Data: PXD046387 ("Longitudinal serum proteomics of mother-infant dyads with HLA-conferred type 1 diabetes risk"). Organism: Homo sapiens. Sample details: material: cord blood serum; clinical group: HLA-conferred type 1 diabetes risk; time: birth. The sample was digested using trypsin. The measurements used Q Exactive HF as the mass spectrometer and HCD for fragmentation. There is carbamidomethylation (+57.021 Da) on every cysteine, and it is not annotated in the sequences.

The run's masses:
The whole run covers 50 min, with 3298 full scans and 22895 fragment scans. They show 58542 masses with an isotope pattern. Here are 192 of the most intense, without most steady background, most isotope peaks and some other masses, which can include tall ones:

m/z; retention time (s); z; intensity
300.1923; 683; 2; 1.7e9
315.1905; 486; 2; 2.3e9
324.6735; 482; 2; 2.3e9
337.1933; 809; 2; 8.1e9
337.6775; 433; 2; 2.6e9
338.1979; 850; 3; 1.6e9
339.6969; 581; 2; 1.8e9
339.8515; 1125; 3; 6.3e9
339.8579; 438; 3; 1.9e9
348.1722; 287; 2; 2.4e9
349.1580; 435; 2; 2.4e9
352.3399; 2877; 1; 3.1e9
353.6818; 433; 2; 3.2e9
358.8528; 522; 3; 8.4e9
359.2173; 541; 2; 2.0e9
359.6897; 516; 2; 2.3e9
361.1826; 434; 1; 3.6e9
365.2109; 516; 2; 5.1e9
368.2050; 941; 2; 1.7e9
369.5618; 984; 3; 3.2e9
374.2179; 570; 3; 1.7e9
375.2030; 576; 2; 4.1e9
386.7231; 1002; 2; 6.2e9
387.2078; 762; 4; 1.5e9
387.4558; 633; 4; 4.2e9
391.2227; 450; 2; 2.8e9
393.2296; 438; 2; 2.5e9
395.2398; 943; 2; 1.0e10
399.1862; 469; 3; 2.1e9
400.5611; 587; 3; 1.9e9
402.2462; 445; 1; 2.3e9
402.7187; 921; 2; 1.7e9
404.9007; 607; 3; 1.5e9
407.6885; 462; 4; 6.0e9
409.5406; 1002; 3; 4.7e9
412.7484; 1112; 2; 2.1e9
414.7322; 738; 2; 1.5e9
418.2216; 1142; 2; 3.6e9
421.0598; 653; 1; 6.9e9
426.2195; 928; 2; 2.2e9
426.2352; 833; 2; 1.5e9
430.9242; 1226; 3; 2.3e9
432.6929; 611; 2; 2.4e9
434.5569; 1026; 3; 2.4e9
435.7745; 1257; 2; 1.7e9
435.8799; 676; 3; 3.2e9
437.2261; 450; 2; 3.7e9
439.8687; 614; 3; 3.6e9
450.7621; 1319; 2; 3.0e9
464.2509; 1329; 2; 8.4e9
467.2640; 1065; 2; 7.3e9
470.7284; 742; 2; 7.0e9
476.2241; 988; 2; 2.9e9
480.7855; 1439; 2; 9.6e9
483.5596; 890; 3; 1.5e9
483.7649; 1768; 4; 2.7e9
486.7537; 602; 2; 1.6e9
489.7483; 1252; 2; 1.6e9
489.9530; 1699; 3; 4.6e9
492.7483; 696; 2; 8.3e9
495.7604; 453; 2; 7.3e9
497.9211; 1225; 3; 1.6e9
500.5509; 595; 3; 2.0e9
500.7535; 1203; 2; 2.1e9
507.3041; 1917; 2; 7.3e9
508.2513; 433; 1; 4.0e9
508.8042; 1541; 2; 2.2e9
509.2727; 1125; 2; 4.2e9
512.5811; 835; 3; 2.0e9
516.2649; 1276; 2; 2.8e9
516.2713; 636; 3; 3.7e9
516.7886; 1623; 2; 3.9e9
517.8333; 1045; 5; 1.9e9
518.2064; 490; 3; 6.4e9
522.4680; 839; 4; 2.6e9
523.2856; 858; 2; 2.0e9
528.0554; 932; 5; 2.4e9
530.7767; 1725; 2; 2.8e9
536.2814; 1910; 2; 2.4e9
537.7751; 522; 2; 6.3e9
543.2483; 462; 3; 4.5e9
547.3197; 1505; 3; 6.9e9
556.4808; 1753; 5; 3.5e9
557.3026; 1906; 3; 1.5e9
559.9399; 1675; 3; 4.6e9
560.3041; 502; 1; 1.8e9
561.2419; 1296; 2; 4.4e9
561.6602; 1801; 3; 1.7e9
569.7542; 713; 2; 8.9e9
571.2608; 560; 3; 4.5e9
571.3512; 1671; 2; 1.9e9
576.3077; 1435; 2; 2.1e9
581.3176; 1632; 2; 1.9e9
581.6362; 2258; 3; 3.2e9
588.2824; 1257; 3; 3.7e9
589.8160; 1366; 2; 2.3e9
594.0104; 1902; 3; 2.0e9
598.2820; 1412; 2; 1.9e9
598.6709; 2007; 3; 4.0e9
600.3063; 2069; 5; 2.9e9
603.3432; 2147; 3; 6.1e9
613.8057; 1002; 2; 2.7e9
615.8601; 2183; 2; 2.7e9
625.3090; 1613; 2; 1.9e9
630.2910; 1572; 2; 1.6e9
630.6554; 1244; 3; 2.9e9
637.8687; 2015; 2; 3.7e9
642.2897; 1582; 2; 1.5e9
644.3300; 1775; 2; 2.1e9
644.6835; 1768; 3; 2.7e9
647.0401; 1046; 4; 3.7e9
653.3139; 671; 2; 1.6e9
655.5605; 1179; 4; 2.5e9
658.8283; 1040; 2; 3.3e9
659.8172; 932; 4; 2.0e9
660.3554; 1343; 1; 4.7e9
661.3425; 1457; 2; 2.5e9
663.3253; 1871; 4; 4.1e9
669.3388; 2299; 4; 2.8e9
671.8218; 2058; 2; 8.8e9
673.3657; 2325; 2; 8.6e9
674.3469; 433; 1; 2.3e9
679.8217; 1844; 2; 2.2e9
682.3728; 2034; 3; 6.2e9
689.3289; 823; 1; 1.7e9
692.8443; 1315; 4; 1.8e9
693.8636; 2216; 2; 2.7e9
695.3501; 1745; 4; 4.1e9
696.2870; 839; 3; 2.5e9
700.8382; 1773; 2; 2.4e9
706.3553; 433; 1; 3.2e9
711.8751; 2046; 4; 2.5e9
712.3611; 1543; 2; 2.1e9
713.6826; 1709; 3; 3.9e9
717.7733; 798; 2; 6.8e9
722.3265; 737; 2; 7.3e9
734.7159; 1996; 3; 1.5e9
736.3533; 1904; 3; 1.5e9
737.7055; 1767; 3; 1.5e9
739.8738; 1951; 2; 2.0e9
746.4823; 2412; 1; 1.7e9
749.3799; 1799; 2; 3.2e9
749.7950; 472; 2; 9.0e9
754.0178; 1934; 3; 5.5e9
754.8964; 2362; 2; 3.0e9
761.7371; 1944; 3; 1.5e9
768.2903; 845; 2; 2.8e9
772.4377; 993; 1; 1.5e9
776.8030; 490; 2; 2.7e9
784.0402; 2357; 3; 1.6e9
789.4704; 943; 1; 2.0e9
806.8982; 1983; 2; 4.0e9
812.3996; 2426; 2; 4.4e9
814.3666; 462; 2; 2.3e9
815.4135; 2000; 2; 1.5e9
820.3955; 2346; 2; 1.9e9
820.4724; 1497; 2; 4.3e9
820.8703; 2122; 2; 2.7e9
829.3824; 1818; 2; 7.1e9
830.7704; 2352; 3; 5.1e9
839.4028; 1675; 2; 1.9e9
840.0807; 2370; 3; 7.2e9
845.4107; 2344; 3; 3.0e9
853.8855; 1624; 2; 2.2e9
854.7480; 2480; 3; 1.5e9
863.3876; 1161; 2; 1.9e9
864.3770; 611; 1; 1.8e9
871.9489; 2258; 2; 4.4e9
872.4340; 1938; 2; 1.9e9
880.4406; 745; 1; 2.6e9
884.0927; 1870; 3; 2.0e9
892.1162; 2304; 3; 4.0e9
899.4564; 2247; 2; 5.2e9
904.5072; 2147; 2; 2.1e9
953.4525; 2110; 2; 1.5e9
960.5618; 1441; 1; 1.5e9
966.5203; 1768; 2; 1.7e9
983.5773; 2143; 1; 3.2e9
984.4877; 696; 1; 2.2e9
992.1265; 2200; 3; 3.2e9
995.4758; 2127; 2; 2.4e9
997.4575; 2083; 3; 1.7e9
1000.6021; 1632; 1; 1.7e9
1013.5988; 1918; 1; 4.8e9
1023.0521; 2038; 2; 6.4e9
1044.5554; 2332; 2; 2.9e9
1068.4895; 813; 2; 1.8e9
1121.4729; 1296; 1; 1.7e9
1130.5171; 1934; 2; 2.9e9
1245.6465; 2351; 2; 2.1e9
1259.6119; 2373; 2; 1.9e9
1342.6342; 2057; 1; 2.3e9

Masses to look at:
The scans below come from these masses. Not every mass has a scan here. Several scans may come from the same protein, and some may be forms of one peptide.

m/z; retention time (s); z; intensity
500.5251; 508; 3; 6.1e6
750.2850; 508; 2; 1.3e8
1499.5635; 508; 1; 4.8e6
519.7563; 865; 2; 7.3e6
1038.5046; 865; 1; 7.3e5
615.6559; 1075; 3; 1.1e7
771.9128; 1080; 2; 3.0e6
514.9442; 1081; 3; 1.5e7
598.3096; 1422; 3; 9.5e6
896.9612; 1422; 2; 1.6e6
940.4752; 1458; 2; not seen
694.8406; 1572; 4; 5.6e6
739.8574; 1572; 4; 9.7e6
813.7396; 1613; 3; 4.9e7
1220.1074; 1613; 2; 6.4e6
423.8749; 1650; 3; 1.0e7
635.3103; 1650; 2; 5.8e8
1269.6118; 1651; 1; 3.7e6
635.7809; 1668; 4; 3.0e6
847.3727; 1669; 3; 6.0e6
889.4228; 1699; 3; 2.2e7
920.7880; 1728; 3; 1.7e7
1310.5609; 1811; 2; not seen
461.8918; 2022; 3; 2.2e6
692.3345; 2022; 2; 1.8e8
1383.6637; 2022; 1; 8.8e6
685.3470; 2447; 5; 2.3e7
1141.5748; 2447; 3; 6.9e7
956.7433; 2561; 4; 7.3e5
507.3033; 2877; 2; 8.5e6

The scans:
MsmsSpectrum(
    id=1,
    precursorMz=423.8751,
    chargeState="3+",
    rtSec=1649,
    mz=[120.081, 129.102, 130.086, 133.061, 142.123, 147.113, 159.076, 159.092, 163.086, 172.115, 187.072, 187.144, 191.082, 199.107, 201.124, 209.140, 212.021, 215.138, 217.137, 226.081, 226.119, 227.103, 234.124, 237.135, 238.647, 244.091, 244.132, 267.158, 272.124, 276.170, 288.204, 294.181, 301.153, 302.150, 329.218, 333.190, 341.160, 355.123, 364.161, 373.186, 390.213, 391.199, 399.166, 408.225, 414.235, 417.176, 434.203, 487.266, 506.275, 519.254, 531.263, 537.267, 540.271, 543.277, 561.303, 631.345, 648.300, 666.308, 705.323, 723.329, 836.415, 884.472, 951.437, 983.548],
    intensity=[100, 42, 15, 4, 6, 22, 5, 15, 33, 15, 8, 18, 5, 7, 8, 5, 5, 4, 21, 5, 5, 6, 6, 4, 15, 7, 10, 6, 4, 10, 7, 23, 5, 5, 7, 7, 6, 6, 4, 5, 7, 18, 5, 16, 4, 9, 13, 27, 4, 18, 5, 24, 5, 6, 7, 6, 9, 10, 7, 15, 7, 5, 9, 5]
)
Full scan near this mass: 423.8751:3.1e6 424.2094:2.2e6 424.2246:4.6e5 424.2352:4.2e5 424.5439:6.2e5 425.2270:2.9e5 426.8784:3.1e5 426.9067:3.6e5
Ranked matches:
1) [Carbamyl]-FKDLGEENFK (90%)
Protein: Albumin (ALB, P02768)
Identified fragments:
147.113: y1 +K
294.181: y2 +F
408.225: y3 +N
537.267: y4 +E
666.308: y5 +E
723.329: y6 +G
836.415: y7 +L
951.437: y8 +D
540.271: y9 2+ +K
191.082: b1 +[Carbamyl]-F
434.203: b3 +KD
129.102: y1-H2O
130.086: y1-NH3
276.170: y2-H2O
390.213: y3-H2O
391.199: y3-NH3
519.254: y4-H2O
648.300: y5-H2O
705.323: y6-H2O
531.263: y9-H2O 2+
302.150: b2-NH3
417.176: b3-NH3
163.086: a1
159.076: int. GE-CO
187.072: int. GE
226.081: int. EN-H2O
244.091: int. EN
414.235: int. KDLG
120.081: imm F

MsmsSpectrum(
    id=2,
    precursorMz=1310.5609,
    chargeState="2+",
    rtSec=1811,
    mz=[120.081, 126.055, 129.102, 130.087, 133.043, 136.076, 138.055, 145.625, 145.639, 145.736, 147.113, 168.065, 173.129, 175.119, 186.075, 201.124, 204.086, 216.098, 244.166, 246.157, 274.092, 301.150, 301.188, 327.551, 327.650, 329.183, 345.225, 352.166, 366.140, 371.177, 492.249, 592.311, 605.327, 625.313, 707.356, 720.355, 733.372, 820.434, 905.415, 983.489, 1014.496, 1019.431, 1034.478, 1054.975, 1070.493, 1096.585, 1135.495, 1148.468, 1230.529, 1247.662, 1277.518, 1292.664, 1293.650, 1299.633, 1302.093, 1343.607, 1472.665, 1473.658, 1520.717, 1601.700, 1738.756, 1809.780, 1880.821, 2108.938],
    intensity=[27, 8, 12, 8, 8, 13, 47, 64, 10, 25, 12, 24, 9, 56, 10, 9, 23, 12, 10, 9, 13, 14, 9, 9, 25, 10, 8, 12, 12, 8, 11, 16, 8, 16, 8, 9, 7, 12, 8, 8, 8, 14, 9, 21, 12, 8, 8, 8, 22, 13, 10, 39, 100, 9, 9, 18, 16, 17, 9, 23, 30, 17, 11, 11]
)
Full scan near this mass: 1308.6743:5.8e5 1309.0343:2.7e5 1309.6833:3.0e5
Ranked matches:
1) FGFCPMAAHEEICTTNEGVMYR (99%)
Protein: Fibronectin (FN1, P02751)
Identified fragments:
175.119: y1 +R
625.313: y5
1070.493: y9
1230.529: y10 +C
1343.607: y11 +I
1472.665: y12 +E
1601.700: y13 +E
1738.756: y14 +H
1809.780: y15 +A
905.415: y15 2+
1880.821: y16 +A
2108.938: y18 +PM
1054.975: y18 2+
352.166: b3 +FGF
1019.431: b9
1148.468: b10 +E
1277.518: b11 +E
371.177: int. PMAA
120.081: imm F
133.043: imm C(cam)
136.076: imm Y
1473.658: y12 13C

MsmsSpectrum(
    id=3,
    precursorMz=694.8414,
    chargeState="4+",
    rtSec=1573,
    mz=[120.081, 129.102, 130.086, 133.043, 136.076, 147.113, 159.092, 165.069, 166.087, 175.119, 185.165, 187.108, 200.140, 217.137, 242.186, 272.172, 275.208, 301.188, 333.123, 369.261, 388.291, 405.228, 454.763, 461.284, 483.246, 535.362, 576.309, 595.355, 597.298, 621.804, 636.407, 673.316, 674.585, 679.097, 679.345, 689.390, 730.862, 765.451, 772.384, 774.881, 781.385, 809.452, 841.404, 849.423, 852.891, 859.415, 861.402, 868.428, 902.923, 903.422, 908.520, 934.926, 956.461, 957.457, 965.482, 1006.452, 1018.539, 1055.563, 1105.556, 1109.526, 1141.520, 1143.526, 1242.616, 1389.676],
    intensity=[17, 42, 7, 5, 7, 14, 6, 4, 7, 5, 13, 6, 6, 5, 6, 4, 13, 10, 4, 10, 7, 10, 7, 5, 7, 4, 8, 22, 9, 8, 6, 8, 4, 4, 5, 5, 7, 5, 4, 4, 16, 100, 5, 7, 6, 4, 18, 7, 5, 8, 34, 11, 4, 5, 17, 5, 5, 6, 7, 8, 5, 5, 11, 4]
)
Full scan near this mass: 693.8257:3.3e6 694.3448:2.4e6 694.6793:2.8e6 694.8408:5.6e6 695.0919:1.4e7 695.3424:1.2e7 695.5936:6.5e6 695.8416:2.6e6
Ranked matches:
1) LVRPEVDVM[Oxidation]CTAFHD[Dehydrated]NEETFLKK (60%)
2) LVRPEVDVM[Oxidation]CTAFHDNE[Dehydrated]ETFLKK (30%)
The peaks do not settle the modification site.
Protein: Albumin (ALB, P02768)
Identified fragments, taking the likeliest candidate:
147.113: y1 +K
275.208: y2 +K
388.291: y3 +L
535.362: y4 +F
636.407: y5 +T
765.451: y6 +E
1105.556: y9 +D[Dehydrated]NE
1242.616: y10 +H
621.804: y10 2+
1389.676: y11 +F
730.862: y12 2+ +A
781.385: y13 2+ +T
861.402: y14 2+ +C
934.926: y15 2+ +M[Oxidation]
369.261: b3 +LVR
595.355: b5 +PE
809.452: b7 +VD
405.228: b7 2+
908.520: b8 +V
454.763: b8 2+
1055.563: b9 +M[Oxidation]
1006.452: b17 2+
129.102: y1-H2O
130.086: y1-NH3
772.384: y13-H2O 2+
852.891: y14-NH3 2+
902.923: y15-CH4SO 2+
185.165: a2
242.186: int. LK
333.123: int. CTA
120.081: imm F
133.043: imm C(cam)
903.422: y15-CH4SO 2+ 13C

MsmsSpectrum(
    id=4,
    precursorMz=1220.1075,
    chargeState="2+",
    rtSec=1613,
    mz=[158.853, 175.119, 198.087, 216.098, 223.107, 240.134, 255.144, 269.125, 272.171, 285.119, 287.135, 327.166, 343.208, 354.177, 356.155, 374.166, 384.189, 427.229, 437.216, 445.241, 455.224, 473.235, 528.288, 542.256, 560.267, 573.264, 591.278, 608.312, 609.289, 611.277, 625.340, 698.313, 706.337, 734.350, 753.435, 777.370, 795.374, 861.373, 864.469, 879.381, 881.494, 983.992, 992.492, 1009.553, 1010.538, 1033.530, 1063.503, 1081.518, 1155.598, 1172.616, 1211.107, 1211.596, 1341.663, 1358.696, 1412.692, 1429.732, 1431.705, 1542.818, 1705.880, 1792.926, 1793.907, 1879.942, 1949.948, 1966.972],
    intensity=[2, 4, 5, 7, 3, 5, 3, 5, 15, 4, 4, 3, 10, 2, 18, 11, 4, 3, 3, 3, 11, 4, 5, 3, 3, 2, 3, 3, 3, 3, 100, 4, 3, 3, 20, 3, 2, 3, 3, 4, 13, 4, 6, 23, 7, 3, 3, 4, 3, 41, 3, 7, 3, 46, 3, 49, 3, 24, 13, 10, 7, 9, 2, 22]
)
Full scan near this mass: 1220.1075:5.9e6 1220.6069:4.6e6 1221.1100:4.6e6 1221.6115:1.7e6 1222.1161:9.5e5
Ranked matches:
1) ASQSVSSSYLAWYQQKPGQAPR (99%)
Protein: Immunoglobulin kappa variable 3-20 (IGKV3-20, P01619)
Identified fragments:
175.119: y1 +R
272.171: y2 +P
343.208: y3 +A
528.288: y5 +GQ
625.340: y6 +P
753.435: y7 +K
881.494: y8 +Q
1009.553: y9 +Q
1172.616: y10 +Y
1358.696: y11 +W
1429.732: y12 +A
1542.818: y13 +L
1705.880: y14 +Y
1792.926: y15 +S
1879.942: y16 +S
1966.972: y17 +S
983.992: y17 2+
1033.530: y18 2+ +V
287.135: b3 +ASQ
374.166: b4 +S
473.235: b5 +V
560.267: b6 +S
1081.518: b11
255.144: y2-NH3
608.312: y6-NH3
864.469: y8-NH3
1155.598: y10-NH3
1341.663: y11-NH3
1949.948: y17-NH3
269.125: b3-H2O
356.155: b4-H2O
455.224: b5-H2O
542.256: b6-H2O
879.381: b9-H2O
1063.503: b11-H2O
445.241: a5
1211.107: parent-H2O 2+
1211.596: parent-NH3 2+
198.087: int. SQ-H2O
216.098: int. SQ
354.177: int. PGQA

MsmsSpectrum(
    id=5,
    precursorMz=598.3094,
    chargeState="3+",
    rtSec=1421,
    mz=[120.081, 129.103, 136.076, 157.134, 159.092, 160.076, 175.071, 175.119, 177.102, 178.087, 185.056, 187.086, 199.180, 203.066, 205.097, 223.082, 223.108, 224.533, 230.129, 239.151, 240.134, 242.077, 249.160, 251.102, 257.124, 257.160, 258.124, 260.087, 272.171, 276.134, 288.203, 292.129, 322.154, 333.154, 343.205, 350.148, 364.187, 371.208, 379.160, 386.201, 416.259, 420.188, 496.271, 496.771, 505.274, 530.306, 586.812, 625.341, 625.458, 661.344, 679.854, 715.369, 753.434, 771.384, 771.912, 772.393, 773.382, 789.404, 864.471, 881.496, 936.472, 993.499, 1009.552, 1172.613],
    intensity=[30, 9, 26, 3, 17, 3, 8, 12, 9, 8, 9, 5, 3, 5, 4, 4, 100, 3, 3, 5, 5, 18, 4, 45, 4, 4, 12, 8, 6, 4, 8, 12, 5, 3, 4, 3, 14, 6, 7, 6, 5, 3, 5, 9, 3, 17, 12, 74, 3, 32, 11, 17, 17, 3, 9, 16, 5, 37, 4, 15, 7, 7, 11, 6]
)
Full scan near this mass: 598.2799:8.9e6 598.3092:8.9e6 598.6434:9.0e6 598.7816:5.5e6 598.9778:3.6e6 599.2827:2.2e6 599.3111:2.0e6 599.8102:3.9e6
Compared with scan 4, the neutral mass is about 646.29 Da lighter. Recurring here: scan 4's y1, y2, y3, y6, y7, y8, y9 and y10.
Ranked matches:
1) SYLAWYQQKPGQAPR (99%)
Protein: Immunoglobulin kappa variable 3-20 (IGKV3-20, P01619) (or a close relative)
Identified fragments:
175.119: y1 +R
272.171: y2 +P
343.205: y3 +A
625.341: y6 +PGQ
753.434: y7 +K
881.496: y8 +Q
1009.552: y9 +Q
1172.613: y10 +Y
586.812: y10 2+
679.854: y11 2+ +W
715.369: y12 2+ +A
771.912: y13 2+ +L
251.102: b2 +SY
364.187: b3 +L
864.471: y8-NH3
496.771: y9-NH3 2+
223.108: a2
230.129: int. AW-CO
257.124: int. QQ
257.160: int. QK
258.124: int. AW
292.129: int. YQ
322.154: int. WY-CO
350.148: int. WY
371.208: int. LAW
420.188: int. YQQ
136.076: imm Y
159.092: imm W

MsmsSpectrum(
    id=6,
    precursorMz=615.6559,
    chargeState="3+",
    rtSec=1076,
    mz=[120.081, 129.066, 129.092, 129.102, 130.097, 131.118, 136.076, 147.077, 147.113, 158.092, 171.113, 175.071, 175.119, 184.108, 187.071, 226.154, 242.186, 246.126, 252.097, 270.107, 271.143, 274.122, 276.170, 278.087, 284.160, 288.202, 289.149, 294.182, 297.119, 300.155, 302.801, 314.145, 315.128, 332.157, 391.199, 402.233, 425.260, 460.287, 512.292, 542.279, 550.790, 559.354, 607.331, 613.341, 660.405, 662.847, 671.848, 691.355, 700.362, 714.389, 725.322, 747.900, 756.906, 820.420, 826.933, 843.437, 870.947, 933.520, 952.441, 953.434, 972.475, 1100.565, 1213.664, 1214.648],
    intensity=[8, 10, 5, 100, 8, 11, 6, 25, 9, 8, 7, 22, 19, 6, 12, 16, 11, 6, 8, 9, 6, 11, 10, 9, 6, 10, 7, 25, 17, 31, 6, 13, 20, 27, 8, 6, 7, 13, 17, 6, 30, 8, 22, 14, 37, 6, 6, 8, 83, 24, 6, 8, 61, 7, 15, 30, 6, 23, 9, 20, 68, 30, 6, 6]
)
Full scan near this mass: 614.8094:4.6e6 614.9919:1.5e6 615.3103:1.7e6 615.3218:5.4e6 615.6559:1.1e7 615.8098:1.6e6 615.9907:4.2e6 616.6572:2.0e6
Ranked matches:
1) SSRIGEIKEETTSHLR at M+2 (90%)
Protein: a variant or close relative of Kininogen-1 (KNG1, P01042)
Identified fragments:
175.119: y1 +R
288.202: y2 +L
425.260: y3 +H
512.292: y4 +S
613.341: y5 +T
714.389: y6 +T
843.437: y7 +E
972.475: y8 +E
1100.565: y9 +K
550.790: y9 2+
1213.664: y10 +I
607.331: y10 2+
671.848: y11 2+ +E
700.362: y12 2+ +G
756.906: y13 2+ +I
175.071: b2 +SS
158.092: y1-NH3
542.279: y9-NH3 2+
662.847: y11-H2O 2+
691.355: y12-H2O 2+
747.900: y13-H2O 2+
314.145: b3-NH3
147.077: a2
171.113: int. IG
187.071: int. GE
242.186: int. IK
300.155: int. IGE

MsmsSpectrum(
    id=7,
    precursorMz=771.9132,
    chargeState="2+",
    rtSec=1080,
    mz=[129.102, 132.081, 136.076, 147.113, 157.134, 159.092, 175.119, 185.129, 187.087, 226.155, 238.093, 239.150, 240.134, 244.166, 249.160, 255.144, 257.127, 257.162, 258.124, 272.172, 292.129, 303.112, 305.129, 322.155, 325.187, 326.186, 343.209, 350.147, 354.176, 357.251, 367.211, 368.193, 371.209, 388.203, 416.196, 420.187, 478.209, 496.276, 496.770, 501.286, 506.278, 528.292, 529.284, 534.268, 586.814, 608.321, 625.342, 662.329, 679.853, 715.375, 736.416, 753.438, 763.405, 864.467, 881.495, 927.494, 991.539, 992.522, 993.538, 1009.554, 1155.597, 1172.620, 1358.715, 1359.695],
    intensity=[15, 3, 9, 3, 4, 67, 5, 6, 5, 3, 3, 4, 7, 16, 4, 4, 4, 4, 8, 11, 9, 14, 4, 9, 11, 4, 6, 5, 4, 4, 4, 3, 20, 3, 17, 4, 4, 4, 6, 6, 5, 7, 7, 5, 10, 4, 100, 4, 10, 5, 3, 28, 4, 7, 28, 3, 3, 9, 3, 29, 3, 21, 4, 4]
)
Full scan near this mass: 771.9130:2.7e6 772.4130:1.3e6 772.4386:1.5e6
Compared with scan 5, this peptide measures about 250.09 Da lighter. Shared peaks include scan 5's y6, y7, y8, y9, y10, y10 2+, y11 2+ and y12 2+.
Ranked matches:
1) LAWYQQKPGQAPR (99%)
Protein: Immunoglobulin kappa variable 3-20 (IGKV3-20, P01619) (or a close relative)
Identified fragments:
175.119: y1 +R
272.172: y2 +P
343.209: y3 +A
528.292: y5 +GQ
625.342: y6 +P
753.438: y7 +K
881.495: y8 +Q
1009.554: y9 +Q
1172.620: y10 +Y
586.814: y10 2+
679.853: y11 2+ +W
715.375: y12 2+ +A
185.129: b2 +LA
371.209: b3 +W
534.268: b4 +Y
662.329: b5 +Q
255.144: y2-NH3
326.186: y3-NH3
608.321: y6-NH3
736.416: y7-NH3
864.467: y8-NH3
992.522: y9-NH3
496.770: y9-NH3 2+
1155.597: y10-NH3
157.134: a2
506.278: a4
763.405: parent-NH3 2+
226.155: int. KP
257.127: int. QQ
257.162: int. QK
258.124: int. AW
292.129: int. YQ
354.176: int. PGQA
420.187: int. YQQ
478.209: int. WYQ
136.076: imm Y
159.092: imm W

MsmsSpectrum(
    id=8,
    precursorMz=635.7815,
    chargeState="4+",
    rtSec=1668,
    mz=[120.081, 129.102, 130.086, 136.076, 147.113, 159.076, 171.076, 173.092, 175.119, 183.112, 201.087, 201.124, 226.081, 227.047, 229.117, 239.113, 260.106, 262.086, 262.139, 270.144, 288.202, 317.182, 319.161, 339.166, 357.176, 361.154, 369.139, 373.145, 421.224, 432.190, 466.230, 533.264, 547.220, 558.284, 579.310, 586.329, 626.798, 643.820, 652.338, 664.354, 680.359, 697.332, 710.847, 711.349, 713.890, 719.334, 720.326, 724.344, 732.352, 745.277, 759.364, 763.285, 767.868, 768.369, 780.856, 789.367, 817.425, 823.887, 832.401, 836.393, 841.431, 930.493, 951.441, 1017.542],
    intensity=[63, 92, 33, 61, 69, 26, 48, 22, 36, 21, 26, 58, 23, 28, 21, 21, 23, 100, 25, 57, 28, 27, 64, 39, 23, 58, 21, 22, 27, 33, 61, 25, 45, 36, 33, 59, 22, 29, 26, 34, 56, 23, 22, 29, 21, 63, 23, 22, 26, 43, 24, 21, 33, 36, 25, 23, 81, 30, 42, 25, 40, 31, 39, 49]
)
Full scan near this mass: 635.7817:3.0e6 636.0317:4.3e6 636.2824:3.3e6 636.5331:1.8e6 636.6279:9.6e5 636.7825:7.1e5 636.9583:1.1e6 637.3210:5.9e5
Ranked matches:
1) TCVADESAENCDK[Carbamyl]SLHTLFGDK (85%)
Protein: Albumin (ALB, P02768)
Identified fragments:
147.113: y1 +K
262.139: y2 +D
319.161: y3 +G
466.230: y4 +F
579.310: y5 +L
680.359: y6 +T
817.425: y7 +H
930.493: y8 +L
1017.542: y9 +S
652.338: y11 2+ +DK[Carbamyl]
732.352: y12 2+ +C
789.367: y13 2+ +N
262.086: b2 +TC
361.154: b3 +V
432.190: b4 +A
547.220: b5 +D
763.285: b7 +ES
129.102: y1-H2O
130.086: y1-NH3
643.820: y11-NH3 2+
780.856: y13-NH3 2+
745.277: b7-H2O
159.076: int. SA
173.092: int. AE-CO
183.112: int. SL-H2O
201.087: int. AE
201.124: int. SL
239.113: int. HT
260.106: int. CV
120.081: imm F

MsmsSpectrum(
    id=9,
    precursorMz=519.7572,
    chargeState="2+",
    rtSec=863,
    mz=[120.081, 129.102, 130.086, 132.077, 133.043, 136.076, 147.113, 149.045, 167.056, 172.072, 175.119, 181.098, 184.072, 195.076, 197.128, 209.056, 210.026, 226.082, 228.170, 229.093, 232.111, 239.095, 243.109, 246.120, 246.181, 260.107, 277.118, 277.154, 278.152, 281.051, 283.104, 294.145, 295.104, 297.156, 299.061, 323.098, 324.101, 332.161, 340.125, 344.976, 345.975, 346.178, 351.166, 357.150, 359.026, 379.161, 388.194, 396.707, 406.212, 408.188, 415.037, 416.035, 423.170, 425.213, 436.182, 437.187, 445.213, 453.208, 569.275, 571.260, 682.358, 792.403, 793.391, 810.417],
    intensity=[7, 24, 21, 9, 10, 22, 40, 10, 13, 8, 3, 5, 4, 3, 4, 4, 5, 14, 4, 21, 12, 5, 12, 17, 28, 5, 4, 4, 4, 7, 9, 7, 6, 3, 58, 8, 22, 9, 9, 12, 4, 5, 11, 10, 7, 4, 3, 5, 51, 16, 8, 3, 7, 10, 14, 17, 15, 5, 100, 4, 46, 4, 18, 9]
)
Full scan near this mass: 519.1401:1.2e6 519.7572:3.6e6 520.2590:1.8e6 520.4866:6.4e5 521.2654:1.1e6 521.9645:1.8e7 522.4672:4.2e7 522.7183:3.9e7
Ranked matches:
1) GGNQLYCVK (99%)
Protein: Complement component C6 (C6, P13671)
Identified fragments:
147.113: y1 +K
246.181: y2 +V
406.212: y3 +C
569.275: y4 +Y
682.358: y5 +L
810.417: y6 +Q
229.093: b3 +GGN
357.150: b4 +Q
129.102: y1-H2O
130.086: y1-NH3
228.170: y2-H2O
793.391: y6-NH3
340.125: b4-NH3
453.208: b5-NH3
172.072: int. GN
232.111: int. CV-CO
243.109: int. NQ
260.107: int. CV
277.154: int. LY
324.101: int. YC
423.170: int. YCV
437.187: int. LYC
133.043: imm C(cam)
136.076: imm Y

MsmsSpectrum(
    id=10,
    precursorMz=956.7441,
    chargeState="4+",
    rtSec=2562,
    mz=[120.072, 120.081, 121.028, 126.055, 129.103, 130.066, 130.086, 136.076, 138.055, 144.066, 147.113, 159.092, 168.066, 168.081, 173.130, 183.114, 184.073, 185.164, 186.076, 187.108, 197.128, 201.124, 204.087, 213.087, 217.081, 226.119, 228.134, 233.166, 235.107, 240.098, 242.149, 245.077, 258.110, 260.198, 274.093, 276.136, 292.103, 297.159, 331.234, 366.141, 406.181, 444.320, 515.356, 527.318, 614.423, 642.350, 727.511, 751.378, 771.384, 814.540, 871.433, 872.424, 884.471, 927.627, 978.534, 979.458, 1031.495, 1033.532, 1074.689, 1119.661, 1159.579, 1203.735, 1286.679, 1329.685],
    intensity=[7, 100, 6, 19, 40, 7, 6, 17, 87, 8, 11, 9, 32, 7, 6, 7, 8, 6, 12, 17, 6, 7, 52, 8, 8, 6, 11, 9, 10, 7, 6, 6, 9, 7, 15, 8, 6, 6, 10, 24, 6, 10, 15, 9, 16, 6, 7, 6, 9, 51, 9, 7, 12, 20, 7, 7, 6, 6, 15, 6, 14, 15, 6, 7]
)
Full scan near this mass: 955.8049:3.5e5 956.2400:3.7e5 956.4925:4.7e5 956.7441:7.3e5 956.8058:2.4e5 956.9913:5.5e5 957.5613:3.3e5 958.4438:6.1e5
Ranked matches:
1) DKAVIDEIFQGLDANQDEQVDFQEFISLVAIALK at M+2 (98%)
Protein: Protein S100-A12 (S100A12, P80511)
Identified fragments:
147.113: y1 +K
260.198: y2 +L
331.234: y3 +A
444.320: y4 +I
515.356: y5 +A
614.423: y6 +V
727.511: y7 +L
814.540: y8 +S
927.627: y9 +I
1074.689: y10 +F
1203.735: y11 +E
527.318: b5
642.350: b6 +D
771.384: b7 +E
884.471: b8 +I
1159.579: b10 +FQ
1329.685: b12 +GL
129.103: y1-H2O
130.086: y1-NH3
226.119: b2-H2O
297.159: b3-H2O
120.081: imm F

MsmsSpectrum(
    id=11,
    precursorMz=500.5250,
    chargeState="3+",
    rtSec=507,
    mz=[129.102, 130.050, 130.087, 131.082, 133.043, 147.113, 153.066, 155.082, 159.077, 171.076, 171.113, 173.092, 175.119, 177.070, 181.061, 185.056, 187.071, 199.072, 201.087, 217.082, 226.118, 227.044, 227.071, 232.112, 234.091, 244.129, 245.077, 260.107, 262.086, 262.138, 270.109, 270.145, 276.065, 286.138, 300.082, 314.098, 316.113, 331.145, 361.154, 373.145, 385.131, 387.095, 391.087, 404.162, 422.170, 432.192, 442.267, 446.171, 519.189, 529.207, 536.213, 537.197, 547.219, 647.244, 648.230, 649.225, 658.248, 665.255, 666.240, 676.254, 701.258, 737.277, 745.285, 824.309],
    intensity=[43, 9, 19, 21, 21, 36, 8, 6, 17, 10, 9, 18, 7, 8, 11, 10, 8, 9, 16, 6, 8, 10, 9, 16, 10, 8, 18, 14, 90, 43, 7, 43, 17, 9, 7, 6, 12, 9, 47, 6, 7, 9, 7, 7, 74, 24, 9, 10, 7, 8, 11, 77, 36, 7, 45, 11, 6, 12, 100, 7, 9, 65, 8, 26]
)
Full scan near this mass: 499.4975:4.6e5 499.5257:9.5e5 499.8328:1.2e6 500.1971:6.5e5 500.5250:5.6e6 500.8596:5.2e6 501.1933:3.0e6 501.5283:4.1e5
Relative to scan 8, the neutral mass is about 1040.54 Da lighter. Shared peaks include scan 8's b2, b3, b4, b5, y1 and y2.
Ranked matches:
1) TCVADESAEN[Deamidated]CDK (98%)
Protein: Albumin (ALB, P02768)
Identified fragments:
147.113: y1 +K
262.138: y2 +D
422.170: y3 +C
537.197: y4 +N[Deamidated]
666.240: y5 +E
737.277: y6 +A
824.309: y7 +S
262.086: b2 +TC
361.154: b3 +V
432.192: b4 +A
547.219: b5 +D
129.102: y1-H2O
130.087: y1-NH3
244.129: y2-H2O
404.162: y3-H2O
519.189: y4-H2O
648.230: y5-H2O
529.207: b5-H2O
658.248: b6-H2O
745.285: b7-H2O
234.091: a2
131.082: int. SA-CO
159.077: int. SA
171.113: int. VA
173.092: int. AE-CO
187.071: int. AD
199.072: int. ES-H2O
201.087: int. AE
217.082: int. ES
232.112: int. CV-CO
245.077: int. DE
260.107: int. CV
276.065: int. N[Deamidated]C
286.138: int. VAD
316.113: int. ADE
331.145: int. CVA
446.171: int. CVAD
133.043: imm C(cam)

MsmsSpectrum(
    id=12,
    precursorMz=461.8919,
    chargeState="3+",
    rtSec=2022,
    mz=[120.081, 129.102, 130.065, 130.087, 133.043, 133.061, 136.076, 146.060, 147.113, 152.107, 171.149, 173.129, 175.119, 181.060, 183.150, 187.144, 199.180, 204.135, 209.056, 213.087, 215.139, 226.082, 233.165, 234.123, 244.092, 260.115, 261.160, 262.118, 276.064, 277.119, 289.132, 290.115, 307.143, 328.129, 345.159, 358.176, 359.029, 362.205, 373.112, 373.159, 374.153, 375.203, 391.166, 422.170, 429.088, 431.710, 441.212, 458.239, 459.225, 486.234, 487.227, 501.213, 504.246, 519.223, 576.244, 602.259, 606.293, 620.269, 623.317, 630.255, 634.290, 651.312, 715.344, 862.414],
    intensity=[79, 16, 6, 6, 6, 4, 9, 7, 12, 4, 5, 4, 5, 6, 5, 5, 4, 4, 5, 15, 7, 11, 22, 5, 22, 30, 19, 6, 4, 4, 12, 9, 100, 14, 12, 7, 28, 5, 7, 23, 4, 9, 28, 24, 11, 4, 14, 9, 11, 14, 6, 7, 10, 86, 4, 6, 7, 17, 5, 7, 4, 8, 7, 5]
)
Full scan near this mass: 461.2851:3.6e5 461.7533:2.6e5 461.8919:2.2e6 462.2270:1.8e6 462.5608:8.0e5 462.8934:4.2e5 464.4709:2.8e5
Ranked matches:
1) ENFLFLTPDCK (99%)
Protein: Kininogen-1 (KNG1, P01042)
Identified fragments:
147.113: y1 +K
307.143: y2 +C
422.170: y3 +D
519.223: y4 +P
260.115: y4 2+
620.269: y5 +T
244.092: b2 +EN
391.166: b3 +F
504.246: b4 +L
651.312: b5 +F
129.102: y1-H2O
130.087: y1-NH3
289.132: y2-H2O
290.115: y2-NH3
501.213: y4-H2O
602.259: y5-H2O
715.344: y6-H2O
358.176: y6-H2O 2+
862.414: y7-H2O
431.710: y7-H2O 2+
226.082: b2-H2O
486.234: b4-H2O
634.290: b5-NH3
623.317: a5
187.144: int. LT-CO
213.087: int. PD
215.139: int. LT
233.165: int. FL-CO
234.123: int. NF-CO
261.160: int. FL
262.118: int. NF
276.064: int. DC
362.205: int. FLT
375.203: int. NFL
120.081: imm F
133.043: imm C(cam)

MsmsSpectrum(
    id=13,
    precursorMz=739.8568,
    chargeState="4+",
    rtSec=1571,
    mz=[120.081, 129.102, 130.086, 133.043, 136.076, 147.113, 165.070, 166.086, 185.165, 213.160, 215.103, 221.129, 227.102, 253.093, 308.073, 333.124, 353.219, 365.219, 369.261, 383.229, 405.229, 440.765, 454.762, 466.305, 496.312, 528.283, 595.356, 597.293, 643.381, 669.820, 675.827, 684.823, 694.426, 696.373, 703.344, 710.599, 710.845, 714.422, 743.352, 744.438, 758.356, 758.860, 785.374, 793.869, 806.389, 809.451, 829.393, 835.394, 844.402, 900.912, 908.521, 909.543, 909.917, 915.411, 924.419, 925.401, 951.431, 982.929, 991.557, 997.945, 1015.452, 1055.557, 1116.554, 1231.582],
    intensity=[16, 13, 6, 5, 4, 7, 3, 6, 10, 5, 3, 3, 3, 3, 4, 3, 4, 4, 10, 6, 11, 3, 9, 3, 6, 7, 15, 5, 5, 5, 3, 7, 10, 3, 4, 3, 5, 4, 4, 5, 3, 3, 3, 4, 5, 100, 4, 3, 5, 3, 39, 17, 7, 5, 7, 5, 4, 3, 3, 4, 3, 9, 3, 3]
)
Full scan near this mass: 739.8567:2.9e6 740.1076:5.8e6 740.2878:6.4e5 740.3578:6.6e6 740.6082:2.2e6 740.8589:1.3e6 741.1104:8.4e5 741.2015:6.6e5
Ranked matches:
1) LVRPEVDVM[Oxidation]CTAFHDNEETFLK[Hex]K (70%)
Protein: Albumin (ALB, P02768), if the peptide is right
Identified fragments:
147.113: y1 +K
785.374: y11 2+
951.431: y14 2+ +CTA
213.160: b2 +LV
369.261: b3 +R
595.356: b5 +PE
694.426: b6 +V
809.451: b7 +D
405.229: b7 2+
908.521: b8 +V
454.762: b8 2+
1055.557: b9 +M[Oxidation]
528.283: b9 2+
1015.452: b17 2+
129.102: y1-H2O
130.086: y1-NH3
991.557: b9-CH4SO
758.860: b13-H2O 2+
185.165: a2
215.103: int. VD
227.102: int. PE
253.093: int. HD
308.073: int. M[Oxidation]C
333.124: int. CTA
120.081: imm F
133.043: imm C(cam)

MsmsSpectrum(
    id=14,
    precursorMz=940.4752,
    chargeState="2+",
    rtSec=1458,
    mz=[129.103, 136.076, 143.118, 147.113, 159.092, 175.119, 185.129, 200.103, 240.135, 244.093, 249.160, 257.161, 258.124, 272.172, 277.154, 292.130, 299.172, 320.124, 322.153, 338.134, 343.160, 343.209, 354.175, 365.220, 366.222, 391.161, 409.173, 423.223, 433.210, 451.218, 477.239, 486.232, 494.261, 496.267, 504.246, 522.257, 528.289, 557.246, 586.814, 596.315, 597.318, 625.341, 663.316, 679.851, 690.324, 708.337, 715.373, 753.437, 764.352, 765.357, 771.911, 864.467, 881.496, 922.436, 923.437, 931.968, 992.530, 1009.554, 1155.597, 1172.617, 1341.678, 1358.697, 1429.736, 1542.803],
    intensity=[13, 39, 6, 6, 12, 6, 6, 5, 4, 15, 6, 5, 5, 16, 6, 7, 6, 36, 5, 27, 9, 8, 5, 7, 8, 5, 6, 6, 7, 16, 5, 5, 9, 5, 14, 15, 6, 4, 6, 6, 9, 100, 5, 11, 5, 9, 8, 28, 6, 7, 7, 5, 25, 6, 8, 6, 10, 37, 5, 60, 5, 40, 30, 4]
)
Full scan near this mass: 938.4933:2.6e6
Against scan 5, the neutral mass is about 87.03 Da heavier. The peaks in common include that scan's y7, y8, y9, y10, y10 2+, y11 2+, y12 2+ and y13 2+. Moved by the same mass: scan 5's b2 to 338.134 (b3 here), b3 to 451.218 (b4 here).
Ranked matches:
1) SSYLAWYQQKPGQAPR (99%)
Protein: Immunoglobulin kappa variable 3-20 (IGKV3-20, P01619) (or a close relative)
Identified fragments:
175.119: y1 +R
272.172: y2 +P
343.209: y3 +A
528.289: y5 +GQ
625.341: y6 +P
753.437: y7 +K
881.496: y8 +Q
1009.554: y9 +Q
1172.617: y10 +Y
586.814: y10 2+
1358.697: y11 +W
679.851: y11 2+
1429.736: y12 +A
715.373: y12 2+
771.911: y13 2+ +L
338.134: b3 +SSY
451.218: b4 +L
522.257: b5 +A
708.337: b6 +W
864.467: y8-NH3
992.530: y9-NH3
1155.597: y10-NH3
1341.678: y11-NH3
320.124: b3-H2O
433.210: b4-H2O
504.246: b5-H2O
690.324: b6-H2O
423.223: a4
494.261: a5
931.968: parent-NH3 2+
185.129: int. LA
200.103: int. QA
249.160: int. YL-CO
257.161: int. QK
258.124: int. AW
277.154: int. YL
292.130: int. YQ
354.175: int. PGQA
136.076: imm Y
159.092: imm W

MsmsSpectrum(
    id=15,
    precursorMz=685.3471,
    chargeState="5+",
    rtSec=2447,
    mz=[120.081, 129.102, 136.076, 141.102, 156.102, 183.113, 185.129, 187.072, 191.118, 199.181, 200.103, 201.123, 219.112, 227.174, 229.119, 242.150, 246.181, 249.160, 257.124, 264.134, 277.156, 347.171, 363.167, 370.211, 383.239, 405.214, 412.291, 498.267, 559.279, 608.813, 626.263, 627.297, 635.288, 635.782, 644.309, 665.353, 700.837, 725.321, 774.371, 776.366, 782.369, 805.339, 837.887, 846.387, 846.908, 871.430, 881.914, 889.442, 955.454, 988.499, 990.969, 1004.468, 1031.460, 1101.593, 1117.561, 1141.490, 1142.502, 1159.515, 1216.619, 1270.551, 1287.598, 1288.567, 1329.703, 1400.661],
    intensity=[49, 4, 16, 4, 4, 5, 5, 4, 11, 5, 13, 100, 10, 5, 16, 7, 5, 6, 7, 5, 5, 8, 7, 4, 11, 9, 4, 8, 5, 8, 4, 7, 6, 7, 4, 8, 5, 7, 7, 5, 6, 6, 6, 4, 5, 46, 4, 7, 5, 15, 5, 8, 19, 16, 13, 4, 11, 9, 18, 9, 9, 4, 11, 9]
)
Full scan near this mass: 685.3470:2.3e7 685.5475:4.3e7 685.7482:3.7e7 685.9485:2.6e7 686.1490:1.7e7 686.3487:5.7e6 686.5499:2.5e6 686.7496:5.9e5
Ranked matches:
1) DLGEENFKALVLIAFAQYLQQCPFEDHVK (99%)
Protein: Albumin (ALB, P02768)
Identified fragments:
246.181: y2 +VK
383.239: y3 +H
498.267: y4 +D
774.371: y6 +FE
871.430: y7 +P
1031.460: y8 +C
1159.515: y9 +Q
1400.661: y11 +LQ
700.837: y11 2+
782.369: y12 2+ +Y
846.387: y13 2+ +Q
881.914: y14 2+ +A
955.454: y15 2+ +F
990.969: y16 2+ +A
229.119: b2 +DL
805.339: b7
1004.468: b9 +KA
1117.561: b10 +L
559.279: b10 2+
1216.619: b11 +V
608.813: b11 2+
1329.703: b12 +L
665.353: b12 2+
129.102: y1-H2O
1142.502: y9-NH3
1270.551: y10-NH3
635.288: y10-H2O 2+
635.782: y10-NH3 2+
837.887: y13-NH3 2+
201.123: a2
185.129: int. AL
187.072: int. GE
191.118: int. AF-CO
199.181: int. LI-CO
200.103: int. AQ
219.112: int. AF
227.174: int. LI
242.150: int. LQ
249.160: int. YL-CO
257.124: int. QQ
277.156: int. YL
347.171: int. FAQ
363.167: int. AQY
370.211: int. LQQ
405.214: int. QYL
412.291: int. KALV
725.321: int. PFEDHV
120.081: imm F
136.076: imm Y

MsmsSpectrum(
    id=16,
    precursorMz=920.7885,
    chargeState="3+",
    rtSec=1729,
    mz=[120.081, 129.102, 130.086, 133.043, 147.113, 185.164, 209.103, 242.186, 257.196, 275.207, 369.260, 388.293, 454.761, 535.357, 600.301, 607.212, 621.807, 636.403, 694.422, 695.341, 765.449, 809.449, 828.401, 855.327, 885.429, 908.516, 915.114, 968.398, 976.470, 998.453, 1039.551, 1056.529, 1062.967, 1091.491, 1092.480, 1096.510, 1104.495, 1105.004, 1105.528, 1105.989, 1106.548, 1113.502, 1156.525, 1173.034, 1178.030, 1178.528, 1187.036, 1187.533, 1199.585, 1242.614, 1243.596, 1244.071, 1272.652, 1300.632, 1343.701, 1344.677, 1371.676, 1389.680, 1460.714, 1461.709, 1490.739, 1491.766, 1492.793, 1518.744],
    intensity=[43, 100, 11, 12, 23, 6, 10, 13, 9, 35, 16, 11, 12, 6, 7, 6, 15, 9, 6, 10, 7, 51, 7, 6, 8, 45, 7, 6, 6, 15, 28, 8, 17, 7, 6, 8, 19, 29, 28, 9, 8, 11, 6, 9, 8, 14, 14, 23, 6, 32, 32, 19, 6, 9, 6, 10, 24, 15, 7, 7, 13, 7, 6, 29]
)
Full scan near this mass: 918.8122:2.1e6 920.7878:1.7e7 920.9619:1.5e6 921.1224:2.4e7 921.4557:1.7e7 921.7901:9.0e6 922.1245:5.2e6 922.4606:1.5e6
Ranked matches:
1) LVRPEVDVMCTAFHD[Dehydrated]NEETFLKK (60%)
2) LVRPEVDVMCTAFHDNE[Dehydrated]ETFLKK (30%)
The peaks do not settle the modification site.
Protein: Albumin (ALB, P02768)
Identified fragments, taking the likeliest candidate:
147.113: y1 +K
275.207: y2 +K
388.293: y3 +L
535.357: y4 +F
636.403: y5 +T
765.449: y6 +E
1242.614: y10
621.807: y10 2+
1389.680: y11 +F
695.341: y11 2+
1460.714: y12 +A
369.260: b3 +LVR
694.422: b6 +PEV
809.449: b7 +D
908.516: b8 +V
454.761: b8 2+
1039.551: b9 +M
1199.585: b10 +C
600.301: b10 2+
1300.632: b11 +T
1371.676: b12 +A
1518.744: b13 +F
828.401: b14 2+ +H
998.453: b17 2+ +D[Dehydrated]NE
1062.967: b18 2+ +E
1113.502: b19 2+ +T
1187.036: b20 2+ +F
1243.596: b21 2+ +L
129.102: y1-H2O
130.086: y1-NH3
257.196: y2-H2O
1187.533: y20-H2O 2+
1104.495: b19-H2O 2+
1105.004: b19-NH3 2+
1178.030: b20-H2O 2+
1178.528: b20-NH3 2+
185.164: a2
1490.739: a13
915.114: parent-NH3 3+
242.186: int. LK
120.081: imm F
133.043: imm C(cam)
1461.709: y12 13C

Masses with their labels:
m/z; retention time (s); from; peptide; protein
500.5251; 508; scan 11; TCVADESAEN[Deamidated]CDK; ALB
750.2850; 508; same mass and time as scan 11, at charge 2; TCVADESAEN[Deamidated]CDK; ALB
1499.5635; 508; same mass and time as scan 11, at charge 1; TCVADESAEN[Deamidated]CDK; ALB
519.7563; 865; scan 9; GGNQLYCVK; C6
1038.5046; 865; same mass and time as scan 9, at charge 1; GGNQLYCVK; C6
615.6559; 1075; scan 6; SSRIGEIKEETTSHLR at M+2; a variant or close relative of KNG1
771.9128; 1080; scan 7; LAWYQQKPGQAPR; IGKV3-20 (or a close relative)
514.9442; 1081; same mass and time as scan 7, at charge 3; LAWYQQKPGQAPR; IGKV3-20 (or a close relative)
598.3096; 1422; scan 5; SYLAWYQQKPGQAPR; IGKV3-20 (or a close relative)
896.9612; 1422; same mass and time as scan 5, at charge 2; SYLAWYQQKPGQAPR; IGKV3-20 (or a close relative)
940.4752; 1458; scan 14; SSYLAWYQQKPGQAPR; IGKV3-20 (or a close relative)
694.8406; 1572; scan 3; LVRPEVDVM[Oxidation]CTAFHD[Dehydrated]NEETFLKK (site uncertain); ALB
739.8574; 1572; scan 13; LVRPEVDVM[Oxidation]CTAFHDNEETFLK[Hex]K (uncertain); ALB, if the peptide is right
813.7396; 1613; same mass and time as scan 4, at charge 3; ASQSVSSSYLAWYQQKPGQAPR; IGKV3-20
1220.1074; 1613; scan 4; ASQSVSSSYLAWYQQKPGQAPR; IGKV3-20
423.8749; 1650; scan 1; [Carbamyl]-FKDLGEENFK; ALB
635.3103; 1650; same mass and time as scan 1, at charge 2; [Carbamyl]-FKDLGEENFK; ALB
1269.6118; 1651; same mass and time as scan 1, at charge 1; [Carbamyl]-FKDLGEENFK; ALB
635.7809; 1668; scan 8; TCVADESAENCDK[Carbamyl]SLHTLFGDK; ALB
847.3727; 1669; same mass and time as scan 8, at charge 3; TCVADESAENCDK[Carbamyl]SLHTLFGDK; ALB
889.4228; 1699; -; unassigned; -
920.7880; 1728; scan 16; LVRPEVDVMCTAFHD[Dehydrated]NEETFLKK (site uncertain); ALB
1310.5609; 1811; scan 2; FGFCPMAAHEEICTTNEGVMYR; FN1
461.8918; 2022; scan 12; ENFLFLTPDCK; KNG1
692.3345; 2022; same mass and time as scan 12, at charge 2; ENFLFLTPDCK; KNG1
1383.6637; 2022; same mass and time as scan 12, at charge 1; ENFLFLTPDCK; KNG1
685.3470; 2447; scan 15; DLGEENFKALVLIAFAQYLQQCPFEDHVK; ALB
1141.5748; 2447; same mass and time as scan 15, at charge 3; DLGEENFKALVLIAFAQYLQQCPFEDHVK; ALB
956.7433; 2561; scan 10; DKAVIDEIFQGLDANQDEQVDFQEFISLVAIALK at M+2; S100A12
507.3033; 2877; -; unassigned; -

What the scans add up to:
- Scans 1, 3, 8, 11, 15 and 16: 5 peptides of Albumin (ALB, P02768). These scans cover residues 35-65, 76-97 and 139-161 of its 609 residues. Scan 13 may belong here too.
- Scans 4, 5, 7 and 14: 4 peptides of Immunoglobulin kappa variable 3-20 (IGKV3-20, P01619). These scans cover residues 45-66 of its 116 residues. 3 of the peptides could also come from a close relative.
- Scans 6 and 12: 2 peptides of Kininogen-1 (KNG1, P01042) or of its close relatives.